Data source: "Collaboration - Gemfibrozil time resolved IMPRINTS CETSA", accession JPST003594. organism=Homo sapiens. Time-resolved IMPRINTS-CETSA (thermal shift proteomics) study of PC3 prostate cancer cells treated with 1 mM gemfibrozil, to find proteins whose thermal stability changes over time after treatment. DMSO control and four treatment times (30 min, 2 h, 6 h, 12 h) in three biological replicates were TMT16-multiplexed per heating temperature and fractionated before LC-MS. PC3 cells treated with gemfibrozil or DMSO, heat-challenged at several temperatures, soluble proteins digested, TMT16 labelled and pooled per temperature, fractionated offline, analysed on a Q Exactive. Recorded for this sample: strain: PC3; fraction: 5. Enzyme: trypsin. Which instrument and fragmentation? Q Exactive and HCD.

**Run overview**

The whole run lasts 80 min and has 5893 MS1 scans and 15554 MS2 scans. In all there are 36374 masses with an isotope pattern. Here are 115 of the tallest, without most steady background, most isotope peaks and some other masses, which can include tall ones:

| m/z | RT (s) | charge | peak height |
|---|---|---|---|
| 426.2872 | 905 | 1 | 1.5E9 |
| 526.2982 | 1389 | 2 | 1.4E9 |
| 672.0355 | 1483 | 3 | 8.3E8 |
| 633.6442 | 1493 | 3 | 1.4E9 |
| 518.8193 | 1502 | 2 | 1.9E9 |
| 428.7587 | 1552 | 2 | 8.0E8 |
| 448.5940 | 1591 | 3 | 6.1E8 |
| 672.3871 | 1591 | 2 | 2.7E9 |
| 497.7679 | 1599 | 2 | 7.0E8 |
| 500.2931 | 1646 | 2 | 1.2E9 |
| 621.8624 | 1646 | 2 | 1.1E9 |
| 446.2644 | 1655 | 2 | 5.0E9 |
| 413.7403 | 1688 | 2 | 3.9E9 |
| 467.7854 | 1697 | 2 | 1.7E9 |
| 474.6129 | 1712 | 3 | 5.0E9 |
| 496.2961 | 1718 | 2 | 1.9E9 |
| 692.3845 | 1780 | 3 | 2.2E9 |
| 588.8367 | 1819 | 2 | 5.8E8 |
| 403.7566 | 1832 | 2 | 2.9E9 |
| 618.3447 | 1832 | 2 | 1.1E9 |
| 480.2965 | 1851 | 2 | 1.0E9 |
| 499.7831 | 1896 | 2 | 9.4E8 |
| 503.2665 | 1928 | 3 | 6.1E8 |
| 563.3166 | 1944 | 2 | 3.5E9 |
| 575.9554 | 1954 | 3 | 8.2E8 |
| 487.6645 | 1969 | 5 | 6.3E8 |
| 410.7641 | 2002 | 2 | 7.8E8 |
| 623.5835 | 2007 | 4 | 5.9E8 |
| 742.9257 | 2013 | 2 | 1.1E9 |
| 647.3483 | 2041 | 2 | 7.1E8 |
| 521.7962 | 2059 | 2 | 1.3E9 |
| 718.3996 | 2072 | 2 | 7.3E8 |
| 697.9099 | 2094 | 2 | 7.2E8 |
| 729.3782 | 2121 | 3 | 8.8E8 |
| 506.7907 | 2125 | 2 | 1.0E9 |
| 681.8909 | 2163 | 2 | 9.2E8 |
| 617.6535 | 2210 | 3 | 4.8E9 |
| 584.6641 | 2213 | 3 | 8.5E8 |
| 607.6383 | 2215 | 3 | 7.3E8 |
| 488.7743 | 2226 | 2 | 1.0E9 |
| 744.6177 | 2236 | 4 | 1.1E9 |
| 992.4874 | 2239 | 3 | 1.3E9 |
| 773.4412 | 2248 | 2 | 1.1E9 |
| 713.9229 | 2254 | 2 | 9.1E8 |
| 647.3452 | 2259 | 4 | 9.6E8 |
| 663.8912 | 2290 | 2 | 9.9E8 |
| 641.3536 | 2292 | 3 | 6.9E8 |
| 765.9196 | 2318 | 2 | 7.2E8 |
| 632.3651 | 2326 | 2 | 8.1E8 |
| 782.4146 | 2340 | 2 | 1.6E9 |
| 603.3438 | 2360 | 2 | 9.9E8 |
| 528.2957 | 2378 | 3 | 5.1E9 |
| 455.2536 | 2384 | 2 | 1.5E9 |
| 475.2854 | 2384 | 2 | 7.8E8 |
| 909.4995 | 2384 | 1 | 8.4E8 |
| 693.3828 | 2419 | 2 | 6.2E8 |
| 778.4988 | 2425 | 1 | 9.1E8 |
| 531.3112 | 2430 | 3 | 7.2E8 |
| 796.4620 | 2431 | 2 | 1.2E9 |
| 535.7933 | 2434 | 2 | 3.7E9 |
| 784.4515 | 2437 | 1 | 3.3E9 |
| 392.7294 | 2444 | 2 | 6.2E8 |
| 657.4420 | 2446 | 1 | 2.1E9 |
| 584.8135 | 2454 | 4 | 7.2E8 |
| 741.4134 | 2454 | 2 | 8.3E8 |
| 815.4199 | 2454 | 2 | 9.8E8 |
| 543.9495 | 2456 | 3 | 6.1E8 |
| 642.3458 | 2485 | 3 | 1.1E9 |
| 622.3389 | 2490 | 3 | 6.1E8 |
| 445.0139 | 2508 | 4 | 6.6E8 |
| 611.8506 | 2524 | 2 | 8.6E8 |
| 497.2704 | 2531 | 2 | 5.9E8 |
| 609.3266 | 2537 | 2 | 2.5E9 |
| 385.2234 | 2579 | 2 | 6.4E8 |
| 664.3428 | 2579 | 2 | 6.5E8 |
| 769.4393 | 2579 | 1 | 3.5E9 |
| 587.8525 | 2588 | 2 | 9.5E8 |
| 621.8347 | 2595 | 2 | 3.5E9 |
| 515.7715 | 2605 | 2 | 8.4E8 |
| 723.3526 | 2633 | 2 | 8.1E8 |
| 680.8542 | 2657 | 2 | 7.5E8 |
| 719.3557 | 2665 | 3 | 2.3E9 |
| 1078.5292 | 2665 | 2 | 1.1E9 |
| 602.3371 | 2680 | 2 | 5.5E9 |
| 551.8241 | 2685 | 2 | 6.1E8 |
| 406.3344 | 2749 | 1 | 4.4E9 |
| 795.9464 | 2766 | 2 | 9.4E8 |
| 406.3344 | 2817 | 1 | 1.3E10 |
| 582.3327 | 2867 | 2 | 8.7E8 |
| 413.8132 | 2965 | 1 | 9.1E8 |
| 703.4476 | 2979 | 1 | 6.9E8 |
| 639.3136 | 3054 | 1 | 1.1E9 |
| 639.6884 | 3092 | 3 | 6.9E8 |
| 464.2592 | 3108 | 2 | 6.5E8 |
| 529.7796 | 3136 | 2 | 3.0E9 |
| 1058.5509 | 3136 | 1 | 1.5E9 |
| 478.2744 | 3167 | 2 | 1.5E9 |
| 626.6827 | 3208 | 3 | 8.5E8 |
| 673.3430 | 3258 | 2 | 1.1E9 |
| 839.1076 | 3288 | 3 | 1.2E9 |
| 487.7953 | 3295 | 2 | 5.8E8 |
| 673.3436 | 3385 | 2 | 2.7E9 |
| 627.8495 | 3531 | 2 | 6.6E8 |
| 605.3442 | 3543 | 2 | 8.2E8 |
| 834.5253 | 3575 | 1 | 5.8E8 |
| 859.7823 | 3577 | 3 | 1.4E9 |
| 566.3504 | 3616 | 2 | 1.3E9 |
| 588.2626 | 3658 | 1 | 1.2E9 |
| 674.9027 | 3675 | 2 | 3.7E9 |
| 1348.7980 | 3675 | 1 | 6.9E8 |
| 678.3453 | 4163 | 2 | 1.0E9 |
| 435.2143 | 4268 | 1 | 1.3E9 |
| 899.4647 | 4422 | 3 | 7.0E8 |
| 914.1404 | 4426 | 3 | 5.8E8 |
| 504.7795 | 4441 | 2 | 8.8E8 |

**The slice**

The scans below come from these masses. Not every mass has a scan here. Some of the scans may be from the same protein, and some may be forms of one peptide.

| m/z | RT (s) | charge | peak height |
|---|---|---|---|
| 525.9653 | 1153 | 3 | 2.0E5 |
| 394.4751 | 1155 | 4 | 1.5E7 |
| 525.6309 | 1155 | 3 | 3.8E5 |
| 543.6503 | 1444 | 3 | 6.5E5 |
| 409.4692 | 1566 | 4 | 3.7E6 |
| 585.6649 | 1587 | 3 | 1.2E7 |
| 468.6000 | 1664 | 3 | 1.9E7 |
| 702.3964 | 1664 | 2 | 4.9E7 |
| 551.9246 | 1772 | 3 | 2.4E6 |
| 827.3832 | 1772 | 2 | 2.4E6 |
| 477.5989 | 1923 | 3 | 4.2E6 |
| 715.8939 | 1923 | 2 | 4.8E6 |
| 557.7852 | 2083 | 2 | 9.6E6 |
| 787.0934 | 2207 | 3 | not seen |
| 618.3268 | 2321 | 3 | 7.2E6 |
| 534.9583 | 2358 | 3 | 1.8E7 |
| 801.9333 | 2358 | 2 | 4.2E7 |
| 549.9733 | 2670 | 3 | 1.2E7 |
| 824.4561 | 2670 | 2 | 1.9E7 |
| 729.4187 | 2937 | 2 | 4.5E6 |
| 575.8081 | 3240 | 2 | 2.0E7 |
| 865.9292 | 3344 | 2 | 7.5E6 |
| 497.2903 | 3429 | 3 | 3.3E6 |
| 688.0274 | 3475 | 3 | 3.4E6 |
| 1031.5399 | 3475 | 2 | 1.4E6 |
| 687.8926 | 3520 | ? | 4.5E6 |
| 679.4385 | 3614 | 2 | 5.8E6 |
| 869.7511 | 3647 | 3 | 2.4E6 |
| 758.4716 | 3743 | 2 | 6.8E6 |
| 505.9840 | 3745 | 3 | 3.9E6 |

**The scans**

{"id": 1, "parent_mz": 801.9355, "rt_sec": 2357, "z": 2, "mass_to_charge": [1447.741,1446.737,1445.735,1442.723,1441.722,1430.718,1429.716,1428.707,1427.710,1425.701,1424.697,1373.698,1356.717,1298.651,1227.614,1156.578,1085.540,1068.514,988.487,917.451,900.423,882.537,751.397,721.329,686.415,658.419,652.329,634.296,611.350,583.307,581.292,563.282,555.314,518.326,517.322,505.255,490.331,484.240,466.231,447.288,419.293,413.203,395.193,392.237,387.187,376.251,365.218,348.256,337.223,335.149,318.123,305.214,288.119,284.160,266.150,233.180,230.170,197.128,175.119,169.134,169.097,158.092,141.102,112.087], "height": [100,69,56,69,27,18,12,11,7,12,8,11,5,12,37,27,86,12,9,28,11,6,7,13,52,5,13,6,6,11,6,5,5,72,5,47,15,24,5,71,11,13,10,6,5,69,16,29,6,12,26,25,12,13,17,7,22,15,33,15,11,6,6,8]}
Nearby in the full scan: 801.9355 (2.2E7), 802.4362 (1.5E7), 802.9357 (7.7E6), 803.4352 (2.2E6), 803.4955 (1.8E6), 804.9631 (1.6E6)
Top candidate: [TMTpro]-AAAPAPVSEAVC[Carbamidomethyl]R
Match probability: 99%
What each peak is:
imm R-NH3 112.087
AP-CO internal 141.102
y1-NH3 158.092
AP internal 169.097
PV-CO internal 169.134
y1 175.119
PV internal 197.128
PAP internal 266.150
PVS internal 284.160
SEA internal 288.119
cleaved tag 305.214
y2-NH3 318.123
y2 335.149
a1 348.256
PAPV internal 365.218
b1 376.251
VSEA internal 387.187
PVSE internal 413.203
a2 419.293
b2 447.288
PVSEA internal 484.240
a3 490.331
y4 505.255
b3 518.326
PAPVSE internal 581.292
PVSEAV internal 583.307
y5 634.296
a5 658.419
b5 686.415
y6 721.329
b7 882.537
y8-NH3 900.423
y8 917.451
y9 988.487
y10-NH3 1068.514
y10 1085.540
y11 1156.578
y12 1227.614

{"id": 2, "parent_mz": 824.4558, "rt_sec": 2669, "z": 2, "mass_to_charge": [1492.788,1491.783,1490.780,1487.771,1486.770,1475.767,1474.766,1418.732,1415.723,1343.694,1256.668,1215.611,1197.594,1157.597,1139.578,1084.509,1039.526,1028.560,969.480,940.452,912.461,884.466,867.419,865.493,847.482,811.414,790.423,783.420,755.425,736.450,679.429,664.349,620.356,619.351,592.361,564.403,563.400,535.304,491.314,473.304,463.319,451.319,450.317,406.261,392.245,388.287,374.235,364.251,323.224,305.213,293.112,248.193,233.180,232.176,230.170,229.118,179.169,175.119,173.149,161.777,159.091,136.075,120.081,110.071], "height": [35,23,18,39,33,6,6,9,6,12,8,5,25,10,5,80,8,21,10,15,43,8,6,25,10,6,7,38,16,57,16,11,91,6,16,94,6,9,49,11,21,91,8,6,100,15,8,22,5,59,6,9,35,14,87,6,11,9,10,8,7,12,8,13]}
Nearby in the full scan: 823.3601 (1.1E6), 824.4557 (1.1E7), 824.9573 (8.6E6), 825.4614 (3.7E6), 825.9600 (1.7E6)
Top candidate: [TMTpro]-SVEYEGDLK[TMTpro]
Match probability: 99%
What each peak is:
imm Y 136.075
VE internal 229.118
EY internal 293.112
cleaved tag 305.213
a1 364.251
b1 392.245
y1 451.319
a2 463.319
b2-H2O 473.304
b2 491.314
y2 564.403
a3 592.361
b3 620.356
y3 679.429
y4 736.450
a4 755.425
b4 783.420
y5-H2O 847.482
y5 865.493
a5 884.466
b5 912.461
b6 969.480
y6 1028.560
b7 1084.509
y7-H2O 1139.578
y7 1157.597
b8 1197.594
y8 1256.668

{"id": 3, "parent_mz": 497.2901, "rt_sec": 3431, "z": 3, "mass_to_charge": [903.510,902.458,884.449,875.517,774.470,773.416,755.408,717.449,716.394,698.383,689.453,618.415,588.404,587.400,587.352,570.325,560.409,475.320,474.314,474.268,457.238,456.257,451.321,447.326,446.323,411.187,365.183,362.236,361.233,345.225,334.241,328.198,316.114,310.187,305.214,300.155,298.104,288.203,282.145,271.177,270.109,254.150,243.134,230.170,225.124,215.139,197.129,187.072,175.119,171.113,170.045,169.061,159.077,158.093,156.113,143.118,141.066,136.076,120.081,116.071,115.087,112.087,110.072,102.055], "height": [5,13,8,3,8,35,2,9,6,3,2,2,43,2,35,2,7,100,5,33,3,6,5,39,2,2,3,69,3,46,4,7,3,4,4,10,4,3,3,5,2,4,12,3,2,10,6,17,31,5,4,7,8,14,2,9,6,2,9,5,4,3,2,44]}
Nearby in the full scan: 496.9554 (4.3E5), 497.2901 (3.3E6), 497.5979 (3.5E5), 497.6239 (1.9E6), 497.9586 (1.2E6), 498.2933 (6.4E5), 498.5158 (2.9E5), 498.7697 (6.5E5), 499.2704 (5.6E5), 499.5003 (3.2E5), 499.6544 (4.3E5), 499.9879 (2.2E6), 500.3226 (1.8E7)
Top candidate: [TMTpro]-GILEGELEGIR
Match probability: 99%
What each peak is:
imm E 102.055
imm R-NH3 112.087
GI-CO internal 143.118
y1-NH3 158.093
EG-CO internal 159.077
EG-H2O internal 169.061
GI internal 171.113
y1 175.119
EG internal 187.072
LE-CO internal 215.139
LE-H2O internal 225.124
LE internal 243.134
y2-NH3 271.177
LEG-H2O internal 282.145
y2 288.203
EGE-H2O internal 298.104
LEG internal 300.155
cleaved tag 305.214
EGE internal 316.114
y3-NH3 328.198
a1 334.241
y3 345.225
b1 362.236
a2 447.326
y4-H2O 456.257
y4-NH3 457.238
y4 474.268
b2 475.320
a3 560.409
y5-NH3 570.325
y5 587.352
b3 588.404
a4 689.453
y6-H2O 698.383
y6 716.394
b4 717.449
y7-H2O 755.408
y7 773.416
b5 774.470
a6 875.517
y8-H2O 884.449
y8 902.458
b6 903.510

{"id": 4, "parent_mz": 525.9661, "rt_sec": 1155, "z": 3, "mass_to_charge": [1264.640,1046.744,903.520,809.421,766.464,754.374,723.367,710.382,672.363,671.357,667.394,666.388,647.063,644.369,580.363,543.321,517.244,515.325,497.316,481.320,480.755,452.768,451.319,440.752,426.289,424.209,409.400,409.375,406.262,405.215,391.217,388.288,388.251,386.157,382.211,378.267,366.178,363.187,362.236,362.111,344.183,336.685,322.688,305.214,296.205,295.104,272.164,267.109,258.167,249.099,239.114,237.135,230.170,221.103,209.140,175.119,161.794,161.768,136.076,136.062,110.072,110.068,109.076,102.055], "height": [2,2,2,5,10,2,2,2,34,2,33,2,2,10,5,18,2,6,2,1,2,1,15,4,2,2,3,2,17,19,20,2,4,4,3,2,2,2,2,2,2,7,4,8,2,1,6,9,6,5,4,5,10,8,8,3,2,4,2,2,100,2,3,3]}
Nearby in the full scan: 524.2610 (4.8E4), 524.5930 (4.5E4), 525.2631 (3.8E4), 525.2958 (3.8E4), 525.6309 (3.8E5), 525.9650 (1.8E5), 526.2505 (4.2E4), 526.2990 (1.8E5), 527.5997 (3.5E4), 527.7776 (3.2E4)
Top candidate: [TMTpro]-THEHVSEK[TMTpro] as its M+1 isotope
Match probability: 99%
What each peak is:
imm E 102.055
imm H 110.072
HV-CO internal 209.140
HV internal 237.135
HE-CO internal 239.114
HE-H2O internal 249.099
HE internal 267.109
b2²⁺ 272.164
cleaved tag 305.214
b3²⁺ 336.685
EHV internal 366.178
a1 378.267
b4²⁺ 405.215
b1 406.262
y1 451.319
a2 515.325
b2 543.321
y2 580.363
a3 644.369
y3 667.394
b3 672.363
y4 766.464
b4 809.421
y5 903.520

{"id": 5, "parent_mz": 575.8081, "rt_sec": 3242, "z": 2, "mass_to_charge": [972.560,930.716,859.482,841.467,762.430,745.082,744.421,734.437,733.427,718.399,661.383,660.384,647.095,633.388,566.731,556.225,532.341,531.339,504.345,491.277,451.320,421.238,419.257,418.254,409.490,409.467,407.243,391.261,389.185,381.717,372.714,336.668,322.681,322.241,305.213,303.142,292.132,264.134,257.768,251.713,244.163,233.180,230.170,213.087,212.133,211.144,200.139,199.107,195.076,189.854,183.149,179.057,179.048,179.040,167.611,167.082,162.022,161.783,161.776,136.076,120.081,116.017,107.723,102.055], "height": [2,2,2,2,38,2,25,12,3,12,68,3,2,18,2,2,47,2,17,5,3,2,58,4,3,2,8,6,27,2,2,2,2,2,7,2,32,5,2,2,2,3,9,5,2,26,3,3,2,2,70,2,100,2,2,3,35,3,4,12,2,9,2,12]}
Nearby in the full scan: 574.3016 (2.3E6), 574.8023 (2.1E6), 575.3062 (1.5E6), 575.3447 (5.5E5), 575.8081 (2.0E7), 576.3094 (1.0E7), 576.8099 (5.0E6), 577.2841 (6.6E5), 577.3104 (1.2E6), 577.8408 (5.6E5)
Top candidate: [TMTpro]-NLETPLC[Carbamidomethyl]
Match probability: 98%
What each peak is:
imm E 102.055
y1 179.048
PL-CO internal 183.149
TP internal 199.107
PL internal 211.144
y2 292.132
cleaved tag 305.213
y3 389.185
a1 391.261
b1 419.257
a2 504.345
b2 532.341
a3 633.388
b3 661.383
a4 734.437
b4-H2O 744.421
b4 762.430
b5-H2O 841.467
b5 859.482
b6 972.560

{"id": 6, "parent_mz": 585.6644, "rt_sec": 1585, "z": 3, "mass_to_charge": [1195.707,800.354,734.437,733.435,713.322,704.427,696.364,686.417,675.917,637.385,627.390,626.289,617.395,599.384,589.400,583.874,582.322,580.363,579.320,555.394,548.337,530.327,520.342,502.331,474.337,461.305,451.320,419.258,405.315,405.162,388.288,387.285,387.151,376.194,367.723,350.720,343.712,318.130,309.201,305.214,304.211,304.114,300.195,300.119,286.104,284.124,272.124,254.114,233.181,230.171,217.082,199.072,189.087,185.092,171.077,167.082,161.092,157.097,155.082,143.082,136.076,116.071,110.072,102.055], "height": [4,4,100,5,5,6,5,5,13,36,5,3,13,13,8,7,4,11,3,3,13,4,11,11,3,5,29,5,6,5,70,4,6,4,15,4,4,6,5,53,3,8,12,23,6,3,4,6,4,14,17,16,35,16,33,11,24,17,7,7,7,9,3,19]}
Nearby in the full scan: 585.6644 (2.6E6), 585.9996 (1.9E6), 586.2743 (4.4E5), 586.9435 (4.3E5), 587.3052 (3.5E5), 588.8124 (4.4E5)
Top candidate: TSESPSK[TMTpro]PGEK[TMTpro]
Match probability: 99%
What each peak is:
imm E 102.055
PG internal 155.082
SP-CO internal 157.097
a2 161.092
SP-H2O internal 167.082
b2-H2O 171.077
SP internal 185.092
b2 189.087
SE-H2O internal 199.072
SE internal 217.082
SPS-H2O internal 254.114
SPS internal 272.124
PGE internal 284.124
SES-H2O internal 286.104
b3-H2O 300.119
SES internal 304.114
cleaved tag 305.214
b3 318.130
y4²⁺ 367.723
b4-H2O 387.151
b4 405.162
y1 451.320
SK[TMTpro]-H2O internal 502.331
SK[TMTpro] internal 520.342
y2 580.363
y5²⁺ 583.874
PSK[TMTpro]-H2O internal 599.384
PSK[TMTpro] internal 617.395
y6²⁺ 627.390
y3 637.385
y7²⁺ 675.917
SPSK[TMTpro] internal 704.427
y4 734.437

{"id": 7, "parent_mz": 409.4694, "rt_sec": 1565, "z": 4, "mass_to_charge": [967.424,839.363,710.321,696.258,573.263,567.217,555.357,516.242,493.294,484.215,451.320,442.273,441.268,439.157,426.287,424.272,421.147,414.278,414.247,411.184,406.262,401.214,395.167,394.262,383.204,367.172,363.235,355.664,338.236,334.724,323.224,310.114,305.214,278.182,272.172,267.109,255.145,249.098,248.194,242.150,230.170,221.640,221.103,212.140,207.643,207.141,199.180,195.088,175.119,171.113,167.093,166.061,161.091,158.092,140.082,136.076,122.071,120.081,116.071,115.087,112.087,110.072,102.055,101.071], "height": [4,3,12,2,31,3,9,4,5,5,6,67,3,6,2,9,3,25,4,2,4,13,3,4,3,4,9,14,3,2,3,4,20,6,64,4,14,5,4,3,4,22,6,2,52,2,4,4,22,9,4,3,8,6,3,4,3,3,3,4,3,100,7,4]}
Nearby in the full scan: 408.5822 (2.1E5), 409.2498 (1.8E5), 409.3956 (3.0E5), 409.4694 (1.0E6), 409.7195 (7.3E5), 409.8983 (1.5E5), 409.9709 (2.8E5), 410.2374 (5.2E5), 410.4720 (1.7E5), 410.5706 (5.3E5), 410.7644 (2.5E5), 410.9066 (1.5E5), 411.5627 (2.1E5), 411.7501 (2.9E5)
Top candidate: [TMTpro]-HLLGAEHGDEPR
Match probability: 99%
What each peak is:
imm E 102.055
imm H 110.072
imm R-NH3 112.087
y1-NH3 158.092
HG-CO internal 167.093
LG internal 171.113
y1 175.119
HG internal 195.088
b1²⁺ 221.640
LGA internal 242.150
EH-H2O internal 249.098
y2-NH3 255.145
EH internal 267.109
y2 272.172
b2²⁺ 278.182
cleaved tag 305.214
HGD internal 310.114
b3²⁺ 334.724
y6²⁺ 355.664
b4²⁺ 363.235
y3-H2O 383.204
GAEH internal 395.167
y3 401.214
y7-H2O²⁺ 411.184
a1 414.278
EHGD internal 439.157
b1 442.273
y9²⁺ 484.215
y4 516.242
b2 555.357
y5 573.263
y6 710.321
y7 839.363
y9 967.424

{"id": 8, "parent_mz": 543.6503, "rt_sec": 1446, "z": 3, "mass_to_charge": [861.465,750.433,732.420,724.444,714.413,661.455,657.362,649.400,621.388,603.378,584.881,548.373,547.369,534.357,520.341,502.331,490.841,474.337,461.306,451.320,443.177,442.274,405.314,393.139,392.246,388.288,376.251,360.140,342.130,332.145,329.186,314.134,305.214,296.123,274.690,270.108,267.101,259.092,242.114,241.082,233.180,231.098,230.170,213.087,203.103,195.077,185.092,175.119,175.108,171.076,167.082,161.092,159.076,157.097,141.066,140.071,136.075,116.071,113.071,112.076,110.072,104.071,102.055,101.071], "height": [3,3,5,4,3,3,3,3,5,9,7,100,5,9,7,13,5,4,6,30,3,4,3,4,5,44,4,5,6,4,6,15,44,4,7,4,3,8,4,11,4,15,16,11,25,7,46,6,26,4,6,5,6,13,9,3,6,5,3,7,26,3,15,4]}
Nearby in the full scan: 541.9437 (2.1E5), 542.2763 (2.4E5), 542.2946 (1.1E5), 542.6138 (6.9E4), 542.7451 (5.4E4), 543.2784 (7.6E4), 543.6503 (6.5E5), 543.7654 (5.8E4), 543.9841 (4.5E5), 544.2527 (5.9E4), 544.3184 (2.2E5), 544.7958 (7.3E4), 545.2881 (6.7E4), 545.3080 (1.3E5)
Top candidate: TTEETSK[TMTpro]PK[TMTpro]
Match probability: 99%
What each peak is:
imm E 102.055
a2 175.108
b2-H2O 185.092
b2 203.103
TE-H2O internal 213.087
TE internal 231.098
EE-H2O internal 241.082
EE internal 259.092
y2²⁺ 274.690
cleaved tag 305.214
b3-H2O 314.134
b3 332.145
TEE-H2O internal 342.130
TEE internal 360.140
b4-H2O 443.177
y1 451.320
y3²⁺ 490.841
SK[TMTpro]-H2O internal 502.331
SK[TMTpro] internal 520.341
y4²⁺ 534.357
y2 548.373
y5²⁺ 584.881
TSK[TMTpro]-H2O internal 603.378
TSK[TMTpro] internal 621.388
y6²⁺ 649.400
ETSK[TMTpro] internal 750.433

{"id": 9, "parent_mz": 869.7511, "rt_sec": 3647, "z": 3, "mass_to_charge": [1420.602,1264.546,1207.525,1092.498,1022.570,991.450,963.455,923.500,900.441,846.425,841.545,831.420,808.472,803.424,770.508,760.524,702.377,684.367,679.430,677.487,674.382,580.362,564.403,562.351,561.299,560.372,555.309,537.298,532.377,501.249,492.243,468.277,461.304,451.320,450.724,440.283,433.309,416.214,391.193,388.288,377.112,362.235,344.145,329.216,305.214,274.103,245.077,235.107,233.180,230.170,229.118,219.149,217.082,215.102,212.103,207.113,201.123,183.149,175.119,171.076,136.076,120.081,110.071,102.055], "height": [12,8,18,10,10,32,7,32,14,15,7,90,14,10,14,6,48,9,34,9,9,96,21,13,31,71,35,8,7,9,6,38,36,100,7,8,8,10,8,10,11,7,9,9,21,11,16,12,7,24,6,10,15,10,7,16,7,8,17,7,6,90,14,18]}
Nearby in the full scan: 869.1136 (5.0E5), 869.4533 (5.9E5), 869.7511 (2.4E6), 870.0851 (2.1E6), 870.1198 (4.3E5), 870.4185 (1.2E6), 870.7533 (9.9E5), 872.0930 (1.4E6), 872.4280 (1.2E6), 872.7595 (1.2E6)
Top candidate: [TMTpro]-YSFEC[Carbamidomethyl]TDGSSFVDEVEK[TMTpro]
Match probability: 99%
What each peak is:
imm E 102.055
imm F 120.081
imm Y 136.076
EV-CO internal 201.123
SF-CO internal 207.113
VD internal 215.102
TD internal 217.082
EV internal 229.118
SF internal 235.107
DE internal 245.077
TDG internal 274.103
cleaved tag 305.214
VDE internal 344.145
C[Carbamidomethyl]TD internal 377.112
y1-H2O 433.309
a1 440.283
y1 451.320
b1 468.277
b2-H2O 537.298
b2 555.309
y2-H2O 562.351
y2 580.362
a3 674.382
y3 679.430
b3-H2O 684.367
b3 702.377
a4 803.424
y4 808.472
b4 831.420
y5 923.500
a5 963.455
b5 991.450
y6 1022.570
b6 1092.498
b7 1207.525
b8 1264.546
b10-H2O 1420.602

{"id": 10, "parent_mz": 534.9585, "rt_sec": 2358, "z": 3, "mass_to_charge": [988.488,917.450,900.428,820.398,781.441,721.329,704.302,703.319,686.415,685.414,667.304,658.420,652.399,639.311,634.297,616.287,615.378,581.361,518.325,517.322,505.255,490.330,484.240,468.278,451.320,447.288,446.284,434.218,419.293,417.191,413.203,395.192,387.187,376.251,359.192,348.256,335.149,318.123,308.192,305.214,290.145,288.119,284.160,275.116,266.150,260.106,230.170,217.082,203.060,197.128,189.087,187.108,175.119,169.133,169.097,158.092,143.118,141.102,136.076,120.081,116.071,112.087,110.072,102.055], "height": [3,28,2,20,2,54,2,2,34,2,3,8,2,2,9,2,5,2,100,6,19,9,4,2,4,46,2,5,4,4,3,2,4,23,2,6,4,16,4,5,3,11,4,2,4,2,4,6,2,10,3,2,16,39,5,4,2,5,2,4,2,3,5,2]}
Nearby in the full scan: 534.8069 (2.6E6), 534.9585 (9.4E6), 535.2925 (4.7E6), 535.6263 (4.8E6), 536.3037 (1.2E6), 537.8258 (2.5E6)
The same neutral mass as scan 1, in a different charge state and at about the same time. Shared peaks include scan 1's b5, y1, y2, y4, y5, y6, y8 and y9.
Top candidate: [TMTpro]-AAAPAPVSEAVC[Carbamidomethyl]R
Match probability: 99%
What each peak is:
imm E 102.055
imm R-NH3 112.087
AP-CO internal 141.102
y1-NH3 158.092
AP internal 169.097
PV-CO internal 169.133
y1 175.119
VS internal 187.108
SE-CO internal 189.087
PV internal 197.128
SE internal 217.082
VC[Carbamidomethyl] internal 260.106
PAP internal 266.150
PVS internal 284.160
SEA internal 288.119
cleaved tag 305.214
y2-NH3 318.123
y2 335.149
a1 348.256
b1 376.251
VSEA internal 387.187
PVSE internal 413.203
y3-NH3 417.191
a2 419.293
y3 434.218
b2 447.288
PVSEA internal 484.240
a3 490.330
y4 505.255
b3 518.325
b4 615.378
y5-H2O 616.287
y5 634.297
a5 658.420
b5 686.415
y6-H2O 703.319
y6-NH3 704.302
y6 721.329
y7 820.398
y8-NH3 900.428
y8 917.450
y9 988.488

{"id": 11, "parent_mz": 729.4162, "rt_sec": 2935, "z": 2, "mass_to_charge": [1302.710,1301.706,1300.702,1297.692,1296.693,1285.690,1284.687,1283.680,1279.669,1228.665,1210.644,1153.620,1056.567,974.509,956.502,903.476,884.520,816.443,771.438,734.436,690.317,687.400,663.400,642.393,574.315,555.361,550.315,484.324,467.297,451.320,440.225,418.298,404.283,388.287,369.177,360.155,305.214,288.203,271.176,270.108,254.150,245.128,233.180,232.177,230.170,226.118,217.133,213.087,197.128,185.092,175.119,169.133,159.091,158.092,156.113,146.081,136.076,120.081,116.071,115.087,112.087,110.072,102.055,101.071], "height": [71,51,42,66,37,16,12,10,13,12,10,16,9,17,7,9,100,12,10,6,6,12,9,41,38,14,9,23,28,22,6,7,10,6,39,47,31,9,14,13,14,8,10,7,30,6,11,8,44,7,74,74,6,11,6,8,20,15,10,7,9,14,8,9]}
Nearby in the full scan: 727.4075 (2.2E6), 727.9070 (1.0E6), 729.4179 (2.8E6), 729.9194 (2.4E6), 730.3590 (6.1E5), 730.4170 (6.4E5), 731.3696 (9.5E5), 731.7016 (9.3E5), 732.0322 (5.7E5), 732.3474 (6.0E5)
Top candidate: [TMTpro]-PGDLESAPVLR
Match probability: 99%
What each peak is:
imm E 102.055
imm R-NH3 112.087
y1-NH3 158.092
y1 175.119
y2-NH3 271.176
y2 288.203
cleaved tag 305.214
y4-NH3 467.297
y4 484.324
y5 555.361
b3 574.315
y6 642.393
b4 687.400
y7 771.438
b5 816.443
y8 884.520
b6 903.476
b7-H2O 956.502
b7 974.509
y10 1056.567

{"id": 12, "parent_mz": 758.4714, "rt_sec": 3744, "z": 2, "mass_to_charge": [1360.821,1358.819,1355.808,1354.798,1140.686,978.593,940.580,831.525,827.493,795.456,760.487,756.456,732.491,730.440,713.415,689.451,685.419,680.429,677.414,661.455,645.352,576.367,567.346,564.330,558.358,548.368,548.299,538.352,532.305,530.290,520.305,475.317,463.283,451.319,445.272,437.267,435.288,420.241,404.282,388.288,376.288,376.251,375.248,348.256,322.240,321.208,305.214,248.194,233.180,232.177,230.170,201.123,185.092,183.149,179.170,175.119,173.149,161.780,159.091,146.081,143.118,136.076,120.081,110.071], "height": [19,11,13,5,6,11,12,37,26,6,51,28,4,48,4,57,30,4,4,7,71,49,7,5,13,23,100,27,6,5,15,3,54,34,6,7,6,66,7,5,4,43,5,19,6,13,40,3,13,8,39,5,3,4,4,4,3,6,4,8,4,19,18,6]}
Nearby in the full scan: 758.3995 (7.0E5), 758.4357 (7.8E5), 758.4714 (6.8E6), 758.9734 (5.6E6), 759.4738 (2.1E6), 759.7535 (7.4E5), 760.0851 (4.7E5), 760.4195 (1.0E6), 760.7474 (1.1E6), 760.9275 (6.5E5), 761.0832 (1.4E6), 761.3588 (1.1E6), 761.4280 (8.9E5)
Top candidate: [TMTpro]-ASILAAFSK[TMTpro]
Match probability: 99%
What each peak is:
imm F 120.081
SI internal 201.123
cleaved tag 305.214
a1 348.256
b1 376.251
a2 435.288
b2-H2O 445.272
y1 451.319
b2 463.283
y2 538.352
a3 548.368
b3-H2O 558.358
b3 576.367
a4 661.455
y3 685.419
b4 689.451
a5 732.491
y4 756.456
b5 760.487
y5 827.493
b6 831.525
y6 940.580
b7 978.593
y8 1140.686

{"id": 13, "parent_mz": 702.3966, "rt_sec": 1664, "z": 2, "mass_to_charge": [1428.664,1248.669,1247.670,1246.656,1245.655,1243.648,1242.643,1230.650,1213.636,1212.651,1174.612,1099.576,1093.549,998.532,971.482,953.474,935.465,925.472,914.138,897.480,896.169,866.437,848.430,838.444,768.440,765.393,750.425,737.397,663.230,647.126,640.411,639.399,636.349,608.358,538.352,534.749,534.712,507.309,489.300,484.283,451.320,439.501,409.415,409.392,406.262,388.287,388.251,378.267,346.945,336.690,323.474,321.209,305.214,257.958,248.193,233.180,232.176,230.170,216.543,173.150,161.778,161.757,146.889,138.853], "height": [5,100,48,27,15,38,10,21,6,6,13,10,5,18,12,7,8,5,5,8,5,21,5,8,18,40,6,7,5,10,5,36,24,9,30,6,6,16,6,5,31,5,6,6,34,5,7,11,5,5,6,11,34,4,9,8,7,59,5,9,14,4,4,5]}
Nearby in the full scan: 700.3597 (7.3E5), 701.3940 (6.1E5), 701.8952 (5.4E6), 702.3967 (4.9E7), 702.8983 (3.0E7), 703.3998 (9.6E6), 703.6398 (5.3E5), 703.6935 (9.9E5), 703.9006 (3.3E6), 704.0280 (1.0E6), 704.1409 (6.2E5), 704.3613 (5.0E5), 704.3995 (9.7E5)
Top candidate: [TMTpro]-TTEETSK[TMTpro]
Match probability: 99%
What each peak is:
cleaved tag 305.214
a1 378.267
b1 406.262
y1 451.320
b2-H2O 489.300
b2 507.309
y2 538.352
a3 608.358
b3 636.349
y3 639.399
a4 737.397
y4-H2O 750.425
b4 765.393
y4 768.440
a5 838.444
b5-H2O 848.430
b5 866.437
y5 897.480
b6-H2O 935.465
b6 953.474
y6 998.532

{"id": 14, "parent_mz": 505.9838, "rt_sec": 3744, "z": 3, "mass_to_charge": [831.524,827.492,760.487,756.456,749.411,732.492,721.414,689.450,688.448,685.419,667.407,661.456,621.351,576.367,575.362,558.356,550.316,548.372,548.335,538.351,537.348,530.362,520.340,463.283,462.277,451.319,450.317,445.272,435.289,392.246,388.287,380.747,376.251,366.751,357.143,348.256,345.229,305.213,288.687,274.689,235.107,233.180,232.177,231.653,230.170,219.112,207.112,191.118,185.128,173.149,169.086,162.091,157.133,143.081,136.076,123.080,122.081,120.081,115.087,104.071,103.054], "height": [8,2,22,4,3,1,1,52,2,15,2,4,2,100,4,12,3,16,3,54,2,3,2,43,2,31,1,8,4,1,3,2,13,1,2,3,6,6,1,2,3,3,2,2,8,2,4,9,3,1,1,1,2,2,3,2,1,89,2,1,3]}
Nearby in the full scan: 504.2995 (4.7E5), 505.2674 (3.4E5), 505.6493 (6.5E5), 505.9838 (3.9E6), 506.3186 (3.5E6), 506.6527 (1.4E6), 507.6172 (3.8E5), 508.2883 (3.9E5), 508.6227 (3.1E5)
Same neutral mass as scan 12, in a different charge state and at about the same time. Recurring here: that scan's b4, b5, b6, y1, y2, y3, y4 and y5.
Top candidate: [TMTpro]-ASILAAFSK[TMTpro]
Match probability: 99%
What each peak is:
AA-CO internal 115.087
imm F 120.081
AA internal 143.081
LA-CO internal 157.133
LA internal 185.128
AF-CO internal 191.118
FS-CO internal 207.112
AF internal 219.112
FS internal 235.107
cleaved tag 305.213
a1 348.256
b1 376.251
a2 435.289
b2-H2O 445.272
y1 451.319
y6-NH3²⁺ 462.277
b2 463.283
y2-H2O 520.340
y2 538.351
a3 548.372
b3-H2O 558.356
b3 576.367
a4 661.456
y3-H2O 667.407
y3 685.419
b4 689.450
a5 732.492
y4 756.456
b5 760.487
y5 827.492
b6 831.524

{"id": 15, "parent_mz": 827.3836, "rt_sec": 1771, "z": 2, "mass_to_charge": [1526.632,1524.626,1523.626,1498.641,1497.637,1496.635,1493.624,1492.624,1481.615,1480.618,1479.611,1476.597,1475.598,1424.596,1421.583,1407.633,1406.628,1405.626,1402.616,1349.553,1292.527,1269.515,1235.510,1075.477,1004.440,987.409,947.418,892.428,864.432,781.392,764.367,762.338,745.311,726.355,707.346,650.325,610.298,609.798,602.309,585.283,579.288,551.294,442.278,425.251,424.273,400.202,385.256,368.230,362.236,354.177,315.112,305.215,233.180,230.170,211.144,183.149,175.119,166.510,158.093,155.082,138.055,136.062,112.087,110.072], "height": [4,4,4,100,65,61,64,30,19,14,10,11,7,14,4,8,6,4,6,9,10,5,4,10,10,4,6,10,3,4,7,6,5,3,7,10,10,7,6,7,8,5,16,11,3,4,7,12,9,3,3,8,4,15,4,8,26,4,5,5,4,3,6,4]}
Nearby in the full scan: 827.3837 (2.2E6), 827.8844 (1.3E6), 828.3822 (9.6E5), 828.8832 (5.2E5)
Top candidate: [TMTpro]-GGC[Carbamidomethyl]AGGQC[Carbamidomethyl]C[Carbamidomethyl]GPLR
Match probability: 99%
What each peak is:
imm R-NH3 112.087
y1-NH3 158.093
y1 175.119
cleaved tag 305.215
C[Carbamidomethyl]GP internal 315.112
b1 362.236
y3-NH3 368.230
y3 385.256
y4-NH3 425.251
y4 442.278
a3 551.294
b3 579.288
y5-NH3 585.283
y5 602.309
b4 650.325
b5 707.346
y6-NH3 745.311
y6 762.338
b6 764.367
a7 864.432
b7 892.428
y8 947.418
y9-NH3 987.409
y9 1004.440
y10 1075.477
y11 1235.510
b10 1269.515
y12 1292.527

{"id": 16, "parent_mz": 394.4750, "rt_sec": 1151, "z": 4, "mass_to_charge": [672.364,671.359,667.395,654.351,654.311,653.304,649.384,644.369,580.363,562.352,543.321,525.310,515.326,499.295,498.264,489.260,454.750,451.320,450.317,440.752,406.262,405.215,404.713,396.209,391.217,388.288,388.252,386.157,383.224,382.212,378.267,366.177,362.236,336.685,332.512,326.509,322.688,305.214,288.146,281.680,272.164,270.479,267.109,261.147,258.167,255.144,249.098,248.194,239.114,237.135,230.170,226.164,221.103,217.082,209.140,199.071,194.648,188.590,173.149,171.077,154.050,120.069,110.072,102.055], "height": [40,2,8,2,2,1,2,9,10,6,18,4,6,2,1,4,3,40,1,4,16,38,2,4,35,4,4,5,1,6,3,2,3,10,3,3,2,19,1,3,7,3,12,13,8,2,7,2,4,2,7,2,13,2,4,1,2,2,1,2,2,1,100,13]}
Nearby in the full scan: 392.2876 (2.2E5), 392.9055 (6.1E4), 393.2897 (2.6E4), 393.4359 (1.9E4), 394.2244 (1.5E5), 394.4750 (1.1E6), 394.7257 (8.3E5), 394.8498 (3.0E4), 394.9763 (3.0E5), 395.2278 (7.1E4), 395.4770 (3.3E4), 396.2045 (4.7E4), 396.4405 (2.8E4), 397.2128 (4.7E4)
Top candidate: [TMTpro]-THEHVSEK[TMTpro]
Match probability: 99%
What each peak is:
imm E 102.055
imm H 110.072
SE-H2O internal 199.071
HV-CO internal 209.140
SE internal 217.082
y1²⁺ 226.164
HV internal 237.135
HE-CO internal 239.114
HE-H2O internal 249.098
HE internal 267.109
b4³⁺ 270.479
b2²⁺ 272.164
y2-H2O²⁺ 281.680
cleaved tag 305.214
b6³⁺ 332.512
b3²⁺ 336.685
EHV internal 366.177
a1 378.267
b4-H2O²⁺ 396.209
b4²⁺ 405.215
b1 406.262
y1 451.320
b5²⁺ 454.750
b6-H2O²⁺ 489.260
b6²⁺ 498.264
a2 515.326
b2-H2O 525.310
b2 543.321
y2-H2O 562.352
y2 580.363
a3 644.369
y3-H2O 649.384
b3-H2O 654.351
y3 667.395
b3 672.364

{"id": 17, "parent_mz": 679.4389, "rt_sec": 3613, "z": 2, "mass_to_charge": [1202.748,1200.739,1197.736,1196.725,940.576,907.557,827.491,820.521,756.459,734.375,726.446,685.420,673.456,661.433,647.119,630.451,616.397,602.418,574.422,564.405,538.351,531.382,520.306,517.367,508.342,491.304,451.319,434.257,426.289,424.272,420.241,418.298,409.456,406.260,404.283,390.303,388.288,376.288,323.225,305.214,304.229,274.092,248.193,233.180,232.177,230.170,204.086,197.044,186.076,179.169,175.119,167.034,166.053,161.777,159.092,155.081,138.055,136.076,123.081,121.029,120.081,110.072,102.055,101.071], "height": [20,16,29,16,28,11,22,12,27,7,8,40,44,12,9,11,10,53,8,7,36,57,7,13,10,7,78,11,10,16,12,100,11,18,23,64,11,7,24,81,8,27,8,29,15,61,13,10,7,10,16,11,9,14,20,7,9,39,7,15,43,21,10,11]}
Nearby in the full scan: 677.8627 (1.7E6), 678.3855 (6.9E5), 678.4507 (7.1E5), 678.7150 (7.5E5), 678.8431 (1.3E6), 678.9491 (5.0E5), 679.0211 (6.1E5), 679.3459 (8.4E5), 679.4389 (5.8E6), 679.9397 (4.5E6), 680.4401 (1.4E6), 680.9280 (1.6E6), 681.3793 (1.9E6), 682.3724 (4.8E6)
Against scan 12, the neutral mass is about 158.07 Da lighter. Shared peaks include that scan's y1, y2, y3, y4, y5 and y6. Moved by the same mass: that scan's b3 to 418.298 (b1 here), b4 to 531.382 (b2 here), b5 to 602.418 (b3 here), b6 to 673.456 (b4 here), b7 to 820.521 (b5 here).
Top candidate: [TMTpro]-ILAAFSK[TMTpro]
Match probability: 98%
What each peak is:
imm F 120.081
cleaved tag 305.214
a1 390.303
b1 418.298
y1 451.319
b2 531.382
y2 538.351
a3 574.422
b3 602.418
b4 673.456
y3 685.420
y4 756.459
b5 820.521
y5 827.491
b6 907.557
y6 940.576

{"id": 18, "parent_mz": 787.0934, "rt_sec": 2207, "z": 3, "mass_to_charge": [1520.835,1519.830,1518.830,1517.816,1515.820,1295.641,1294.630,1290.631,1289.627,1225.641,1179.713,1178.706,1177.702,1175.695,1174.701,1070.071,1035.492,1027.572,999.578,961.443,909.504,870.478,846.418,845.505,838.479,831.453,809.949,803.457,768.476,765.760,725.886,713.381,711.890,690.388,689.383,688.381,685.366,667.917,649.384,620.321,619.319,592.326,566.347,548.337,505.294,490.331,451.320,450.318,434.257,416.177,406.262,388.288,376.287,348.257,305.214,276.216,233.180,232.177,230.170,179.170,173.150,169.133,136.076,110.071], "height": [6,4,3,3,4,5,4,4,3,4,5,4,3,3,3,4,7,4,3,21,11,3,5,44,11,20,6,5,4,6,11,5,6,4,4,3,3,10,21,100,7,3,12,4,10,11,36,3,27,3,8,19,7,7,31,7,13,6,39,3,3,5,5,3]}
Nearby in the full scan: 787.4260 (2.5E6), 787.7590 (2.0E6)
Top candidate: [TMTpro]-EADPEDGK[TMTpro]PVM[Oxidation]DK[TMTpro]
Match probability: 99%
What each peak is:
cleaved tag 305.214
a1 406.262
b1 434.257
y1 451.320
b2 505.294
y2-H2O 548.337
y2 566.347
a3 592.326
b3 620.321
y3-CH4SO 649.384
y3 713.381
b8²⁺ 725.886
prec-CH4SO³⁺ 765.760
PEDGK[TMTpro] internal 831.453
y10-CH4SO²⁺ 838.479
y5-CH4SO 845.505
b5 846.418
y10²⁺ 870.478
y5 909.504
b6 961.443

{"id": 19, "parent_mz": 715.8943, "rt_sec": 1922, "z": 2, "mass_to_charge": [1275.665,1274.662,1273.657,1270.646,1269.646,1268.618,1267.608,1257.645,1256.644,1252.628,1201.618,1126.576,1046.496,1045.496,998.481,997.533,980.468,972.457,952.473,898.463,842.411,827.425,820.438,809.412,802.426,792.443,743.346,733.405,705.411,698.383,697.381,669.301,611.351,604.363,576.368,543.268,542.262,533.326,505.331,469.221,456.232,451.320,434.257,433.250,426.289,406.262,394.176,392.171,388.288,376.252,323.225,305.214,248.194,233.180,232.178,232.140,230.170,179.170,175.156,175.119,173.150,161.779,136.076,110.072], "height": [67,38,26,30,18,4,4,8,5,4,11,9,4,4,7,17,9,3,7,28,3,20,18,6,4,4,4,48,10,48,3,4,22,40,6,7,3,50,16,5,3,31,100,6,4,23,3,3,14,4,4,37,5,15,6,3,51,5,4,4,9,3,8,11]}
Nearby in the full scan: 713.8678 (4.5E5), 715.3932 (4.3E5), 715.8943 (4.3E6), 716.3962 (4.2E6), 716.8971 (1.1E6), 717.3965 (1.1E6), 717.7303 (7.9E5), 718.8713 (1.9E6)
Top candidate: [TMTpro]-EVAESC[Carbamidomethyl]K[TMTpro]
Match probability: 99%
What each peak is:
cleaved tag 305.214
a1 406.262
b1 434.257
y1 451.320
a2 505.331
b2 533.326
a3 576.368
b3 604.363
y2 611.351
y3 698.383
a4 705.411
b4 733.405
a5 792.443
b5-H2O 802.426
y4-H2O 809.412
b5 820.438
y4 827.425
y5 898.463
a6 952.473
b6 980.468
y6 997.533

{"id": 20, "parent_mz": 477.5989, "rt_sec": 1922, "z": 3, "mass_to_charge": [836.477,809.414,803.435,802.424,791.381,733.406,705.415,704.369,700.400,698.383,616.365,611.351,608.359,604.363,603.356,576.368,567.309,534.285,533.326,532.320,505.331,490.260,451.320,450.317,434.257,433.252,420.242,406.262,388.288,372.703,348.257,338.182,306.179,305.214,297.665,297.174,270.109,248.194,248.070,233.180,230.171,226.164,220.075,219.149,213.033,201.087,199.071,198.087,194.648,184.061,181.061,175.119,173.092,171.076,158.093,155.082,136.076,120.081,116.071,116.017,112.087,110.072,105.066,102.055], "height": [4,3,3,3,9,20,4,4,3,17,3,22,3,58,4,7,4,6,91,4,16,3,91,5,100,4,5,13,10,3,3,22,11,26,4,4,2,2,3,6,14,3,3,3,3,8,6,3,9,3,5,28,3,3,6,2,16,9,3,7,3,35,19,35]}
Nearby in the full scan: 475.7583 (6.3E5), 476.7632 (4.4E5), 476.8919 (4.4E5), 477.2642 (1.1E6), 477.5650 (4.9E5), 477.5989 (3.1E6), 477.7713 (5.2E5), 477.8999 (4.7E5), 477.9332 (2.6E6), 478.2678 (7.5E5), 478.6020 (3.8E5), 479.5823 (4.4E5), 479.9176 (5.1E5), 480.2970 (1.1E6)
Same neutral mass as scan 19, in a different charge state and at about the same time. Shared peaks include scan 19's b1, b2, b3, b4, y1, y2 and y3.
Top candidate: [TMTpro]-EVAESC[Carbamidomethyl]K[TMTpro]
Match probability: 98%
What each peak is:
imm E 102.055
AE-CO internal 173.092
AE internal 201.087
SC[Carbamidomethyl]-CO internal 220.075
y1²⁺ 226.164
SC[Carbamidomethyl] internal 248.070
y2-NH3²⁺ 297.665
cleaved tag 305.214
y2²⁺ 306.179
a1 406.262
b1 434.257
y1 451.320
y6-H2O²⁺ 490.260
a2 505.331
b2 533.326
a3 576.368
b3 604.363
y2 611.351
y3 698.383
a4 705.415
b4 733.406
b5-H2O 802.424
y4-H2O 809.414

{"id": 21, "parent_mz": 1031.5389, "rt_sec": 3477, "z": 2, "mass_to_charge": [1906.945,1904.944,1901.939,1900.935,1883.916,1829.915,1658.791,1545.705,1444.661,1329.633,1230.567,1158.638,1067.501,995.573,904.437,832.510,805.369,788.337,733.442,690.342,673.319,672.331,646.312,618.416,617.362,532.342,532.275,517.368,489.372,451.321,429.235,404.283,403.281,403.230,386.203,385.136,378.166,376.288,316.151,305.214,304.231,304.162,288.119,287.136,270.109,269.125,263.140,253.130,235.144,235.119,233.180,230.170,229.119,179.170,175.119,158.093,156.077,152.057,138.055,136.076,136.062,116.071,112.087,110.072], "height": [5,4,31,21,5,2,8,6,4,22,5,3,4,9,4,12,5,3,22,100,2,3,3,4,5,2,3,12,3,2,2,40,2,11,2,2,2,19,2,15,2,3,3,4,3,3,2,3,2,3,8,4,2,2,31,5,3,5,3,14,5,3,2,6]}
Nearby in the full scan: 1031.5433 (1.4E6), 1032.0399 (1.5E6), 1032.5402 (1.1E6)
Top candidate: [TMTpro]-VITDVYYVDGTEVER
Match probability: 99%
What each peak is:
imm R-NH3 112.087
imm Y 136.076
y1-NH3 158.093
y1 175.119
EV internal 229.119
VY-CO internal 235.144
VY internal 263.140
GTE-H2O internal 270.109
y2-NH3 287.136
GTE internal 288.119
y2 304.162
cleaved tag 305.214
TDV internal 316.151
a1 376.288
DVY internal 378.166
y3-NH3 386.203
y3 403.230
b1 404.283
ITDV internal 429.235
a2 489.372
b2 517.368
y4 532.275
b3 618.416
y6-H2O 672.331
y6-NH3 673.319
y6 690.342
b4 733.442
y7-NH3 788.337
y7 805.369
b5 832.510
y8 904.437
b6 995.573
y9 1067.501
b7 1158.638
y10 1230.567
y11 1329.633
y12 1444.661
y13 1545.705
y14 1658.791

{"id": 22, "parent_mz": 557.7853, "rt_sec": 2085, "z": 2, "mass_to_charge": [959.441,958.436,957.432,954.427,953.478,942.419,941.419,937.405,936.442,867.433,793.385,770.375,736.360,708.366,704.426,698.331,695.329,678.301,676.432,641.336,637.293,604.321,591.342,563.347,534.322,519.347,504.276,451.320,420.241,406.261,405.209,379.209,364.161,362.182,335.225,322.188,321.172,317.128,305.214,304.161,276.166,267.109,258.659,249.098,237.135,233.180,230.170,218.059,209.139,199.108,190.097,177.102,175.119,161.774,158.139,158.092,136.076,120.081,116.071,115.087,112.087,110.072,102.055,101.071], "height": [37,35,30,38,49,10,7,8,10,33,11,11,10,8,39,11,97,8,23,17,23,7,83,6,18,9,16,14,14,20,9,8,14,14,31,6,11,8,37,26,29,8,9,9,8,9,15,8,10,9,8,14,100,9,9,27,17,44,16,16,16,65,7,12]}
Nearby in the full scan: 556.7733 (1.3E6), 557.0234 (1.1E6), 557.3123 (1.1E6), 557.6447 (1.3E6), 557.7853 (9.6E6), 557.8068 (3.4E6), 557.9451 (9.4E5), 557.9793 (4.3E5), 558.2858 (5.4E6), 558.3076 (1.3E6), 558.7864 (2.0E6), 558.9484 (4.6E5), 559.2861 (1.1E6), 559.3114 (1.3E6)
Top candidate: [TMTpro]-DC[Carbamidomethyl]GVGFR
Match probability: 95%
What each peak is:
imm R-NH3 112.087
imm F 120.081
y1-NH3 158.092
y1 175.119
cleaved tag 305.214
C[Carbamidomethyl]GV internal 317.128
y2 322.188
y3-NH3 362.182
y3 379.209
b1 420.241
b3 637.293
y6-NH3 678.301
y6 695.329
a4 708.366
b4 736.360
b5 793.385
Apparently also in the isolation window: [TMTpro]-TQGLVPEHVETR [z=3] - y2 276.166, y3 405.209, y4 504.276, b2 534.322, b3 591.342, y5 641.336, b4 704.426, y6 770.375, y7 867.433

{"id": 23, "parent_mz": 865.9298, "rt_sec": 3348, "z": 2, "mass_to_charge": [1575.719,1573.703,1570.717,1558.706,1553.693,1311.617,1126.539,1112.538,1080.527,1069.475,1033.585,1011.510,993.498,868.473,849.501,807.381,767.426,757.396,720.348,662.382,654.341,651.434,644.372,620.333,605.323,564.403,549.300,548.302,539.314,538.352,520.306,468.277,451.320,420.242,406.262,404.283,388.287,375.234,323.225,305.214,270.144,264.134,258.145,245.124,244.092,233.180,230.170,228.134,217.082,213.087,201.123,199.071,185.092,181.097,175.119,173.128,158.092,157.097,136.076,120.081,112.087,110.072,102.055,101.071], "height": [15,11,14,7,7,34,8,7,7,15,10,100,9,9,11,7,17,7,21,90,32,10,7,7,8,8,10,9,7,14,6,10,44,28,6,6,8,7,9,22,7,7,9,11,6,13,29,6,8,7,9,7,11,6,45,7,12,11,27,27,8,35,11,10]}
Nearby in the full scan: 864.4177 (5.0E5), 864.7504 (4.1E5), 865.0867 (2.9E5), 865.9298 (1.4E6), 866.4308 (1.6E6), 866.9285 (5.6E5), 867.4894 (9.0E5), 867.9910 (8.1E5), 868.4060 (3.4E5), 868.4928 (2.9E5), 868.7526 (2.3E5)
Top candidate: [TMTpro]-DGAGN[Deamidated]SFDLSSLSR
Match probability: 99%
What each peak is:
imm R-NH3 112.087
imm F 120.081
y1-NH3 158.092
LS-CO internal 173.128
y1 175.119
LS internal 201.123
AGN[Deamidated] internal 244.092
y2-NH3 245.124
cleaved tag 305.214
y3 375.234
b1 420.242
a3 520.306
b3 548.302
y5 549.300
b4 605.323
y6-H2O 644.372
y6 662.382
b5 720.348
b6 807.381
y9-H2O 993.498
y9 1011.510
b8 1069.475
y10 1126.539
y13 1311.617

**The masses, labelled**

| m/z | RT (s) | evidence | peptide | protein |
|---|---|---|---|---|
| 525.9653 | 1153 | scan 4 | [TMTpro]-THEHVSEK[TMTpro] as its M+1 isotope | CAST |
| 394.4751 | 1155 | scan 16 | [TMTpro]-THEHVSEK[TMTpro] | CAST |
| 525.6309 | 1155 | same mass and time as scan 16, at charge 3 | [TMTpro]-THEHVSEK[TMTpro] | CAST |
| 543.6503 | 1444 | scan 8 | TTEETSK[TMTpro]PK[TMTpro] | CAST (or a close relative) |
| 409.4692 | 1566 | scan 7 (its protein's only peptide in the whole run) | [TMTpro]-HLLGAEHGDEPR | WDR18 (rests on one peptide) |
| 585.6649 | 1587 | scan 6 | TSESPSK[TMTpro]PGEK[TMTpro] | CAST |
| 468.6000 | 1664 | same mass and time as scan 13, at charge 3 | [TMTpro]-TTEETSK[TMTpro] | CAST (or a close relative) |
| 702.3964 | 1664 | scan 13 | [TMTpro]-TTEETSK[TMTpro] | CAST (or a close relative) |
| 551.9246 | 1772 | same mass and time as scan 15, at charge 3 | [TMTpro]-GGC[Carbamidomethyl]AGGQC[Carbamidomethyl]C[Carbamidomethyl]GPLR | SLIT2 |
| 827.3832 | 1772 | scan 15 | [TMTpro]-GGC[Carbamidomethyl]AGGQC[Carbamidomethyl]C[Carbamidomethyl]GPLR | SLIT2 |
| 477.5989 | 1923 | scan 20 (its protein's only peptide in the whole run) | [TMTpro]-EVAESC[Carbamidomethyl]K[TMTpro] | IDH3A (rests on one peptide) |
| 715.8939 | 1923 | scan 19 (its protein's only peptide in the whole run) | [TMTpro]-EVAESC[Carbamidomethyl]K[TMTpro] | IDH3A (rests on one peptide) |
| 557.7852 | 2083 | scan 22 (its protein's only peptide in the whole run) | [TMTpro]-DC[Carbamidomethyl]GVGFR | MDK (rests on one peptide) |
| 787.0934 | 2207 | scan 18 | [TMTpro]-EADPEDGK[TMTpro]PVM[Oxidation]DK[TMTpro] | CAST (or a close relative) |
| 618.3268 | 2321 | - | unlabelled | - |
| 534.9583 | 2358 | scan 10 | [TMTpro]-AAAPAPVSEAVC[Carbamidomethyl]R | CAST (or a close relative) |
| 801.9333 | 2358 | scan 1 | [TMTpro]-AAAPAPVSEAVC[Carbamidomethyl]R | CAST (or a close relative) |
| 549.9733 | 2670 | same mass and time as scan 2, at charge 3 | [TMTpro]-SVEYEGDLK[TMTpro] | TP53BP1 |
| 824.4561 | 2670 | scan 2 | [TMTpro]-SVEYEGDLK[TMTpro] | TP53BP1 |
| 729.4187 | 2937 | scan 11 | [TMTpro]-PGDLESAPVLR | IGF2R |
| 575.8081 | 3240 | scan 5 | [TMTpro]-NLETPLC[Carbamidomethyl] | AK2 |
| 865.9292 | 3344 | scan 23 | [TMTpro]-DGAGN[Deamidated]SFDLSSLSR | IGF2R |
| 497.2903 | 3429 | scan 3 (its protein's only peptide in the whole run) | [TMTpro]-GILEGELEGIR | GCAT (rests on one peptide) |
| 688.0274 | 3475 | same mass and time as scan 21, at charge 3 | [TMTpro]-VITDVYYVDGTEVER | TP53BP1 |
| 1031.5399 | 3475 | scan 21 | [TMTpro]-VITDVYYVDGTEVER | TP53BP1 |
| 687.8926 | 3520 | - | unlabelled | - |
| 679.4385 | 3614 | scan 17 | [TMTpro]-ILAAFSK[TMTpro] | AK2 (or a close relative) |
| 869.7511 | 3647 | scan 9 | [TMTpro]-YSFEC[Carbamidomethyl]TDGSSFVDEVEK[TMTpro] | SLIT2 |
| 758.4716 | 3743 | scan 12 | [TMTpro]-ASILAAFSK[TMTpro] | AK2 |
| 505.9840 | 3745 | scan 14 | [TMTpro]-ASILAAFSK[TMTpro] | AK2 |

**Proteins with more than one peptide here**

- Scans 1, 4, 6, 8, 10, 13, 16 and 18: 6 peptides of Isoform 5 of Calpastatin (CAST, P20810-5). These scans cover residues 23-41, 445-457, 493-505 and 746-754 of its 756 residues. 4 of the peptides could also come from a close relative.
- Scans 2 and 21: 2 peptides of TP53-binding protein 1 (TP53BP1, Q12888). These scans cover residues 809-817 and 1253-1267 of its 1972 residues.
- Scans 5, 12, 14 and 17: 3 peptides of Adenylate kinase 2, mitochondrial (AK2, P54819). These scans cover residues 86-92 and 221-229 of its 239 residues. 1 of the peptides could also come from a close relative.
- Scans 9 and 15: 2 peptides of Slit homolog 2 protein (SLIT2, O94813). These scans cover residues 1484-1496 and 1502-1518 of its 1529 residues.
- Scans 11 and 23: 2 peptides of Cation-independent mannose-6-phosphate receptor (IGF2R, P11717). These scans cover residues 588-598 and 1373-1386 of its 2491 residues.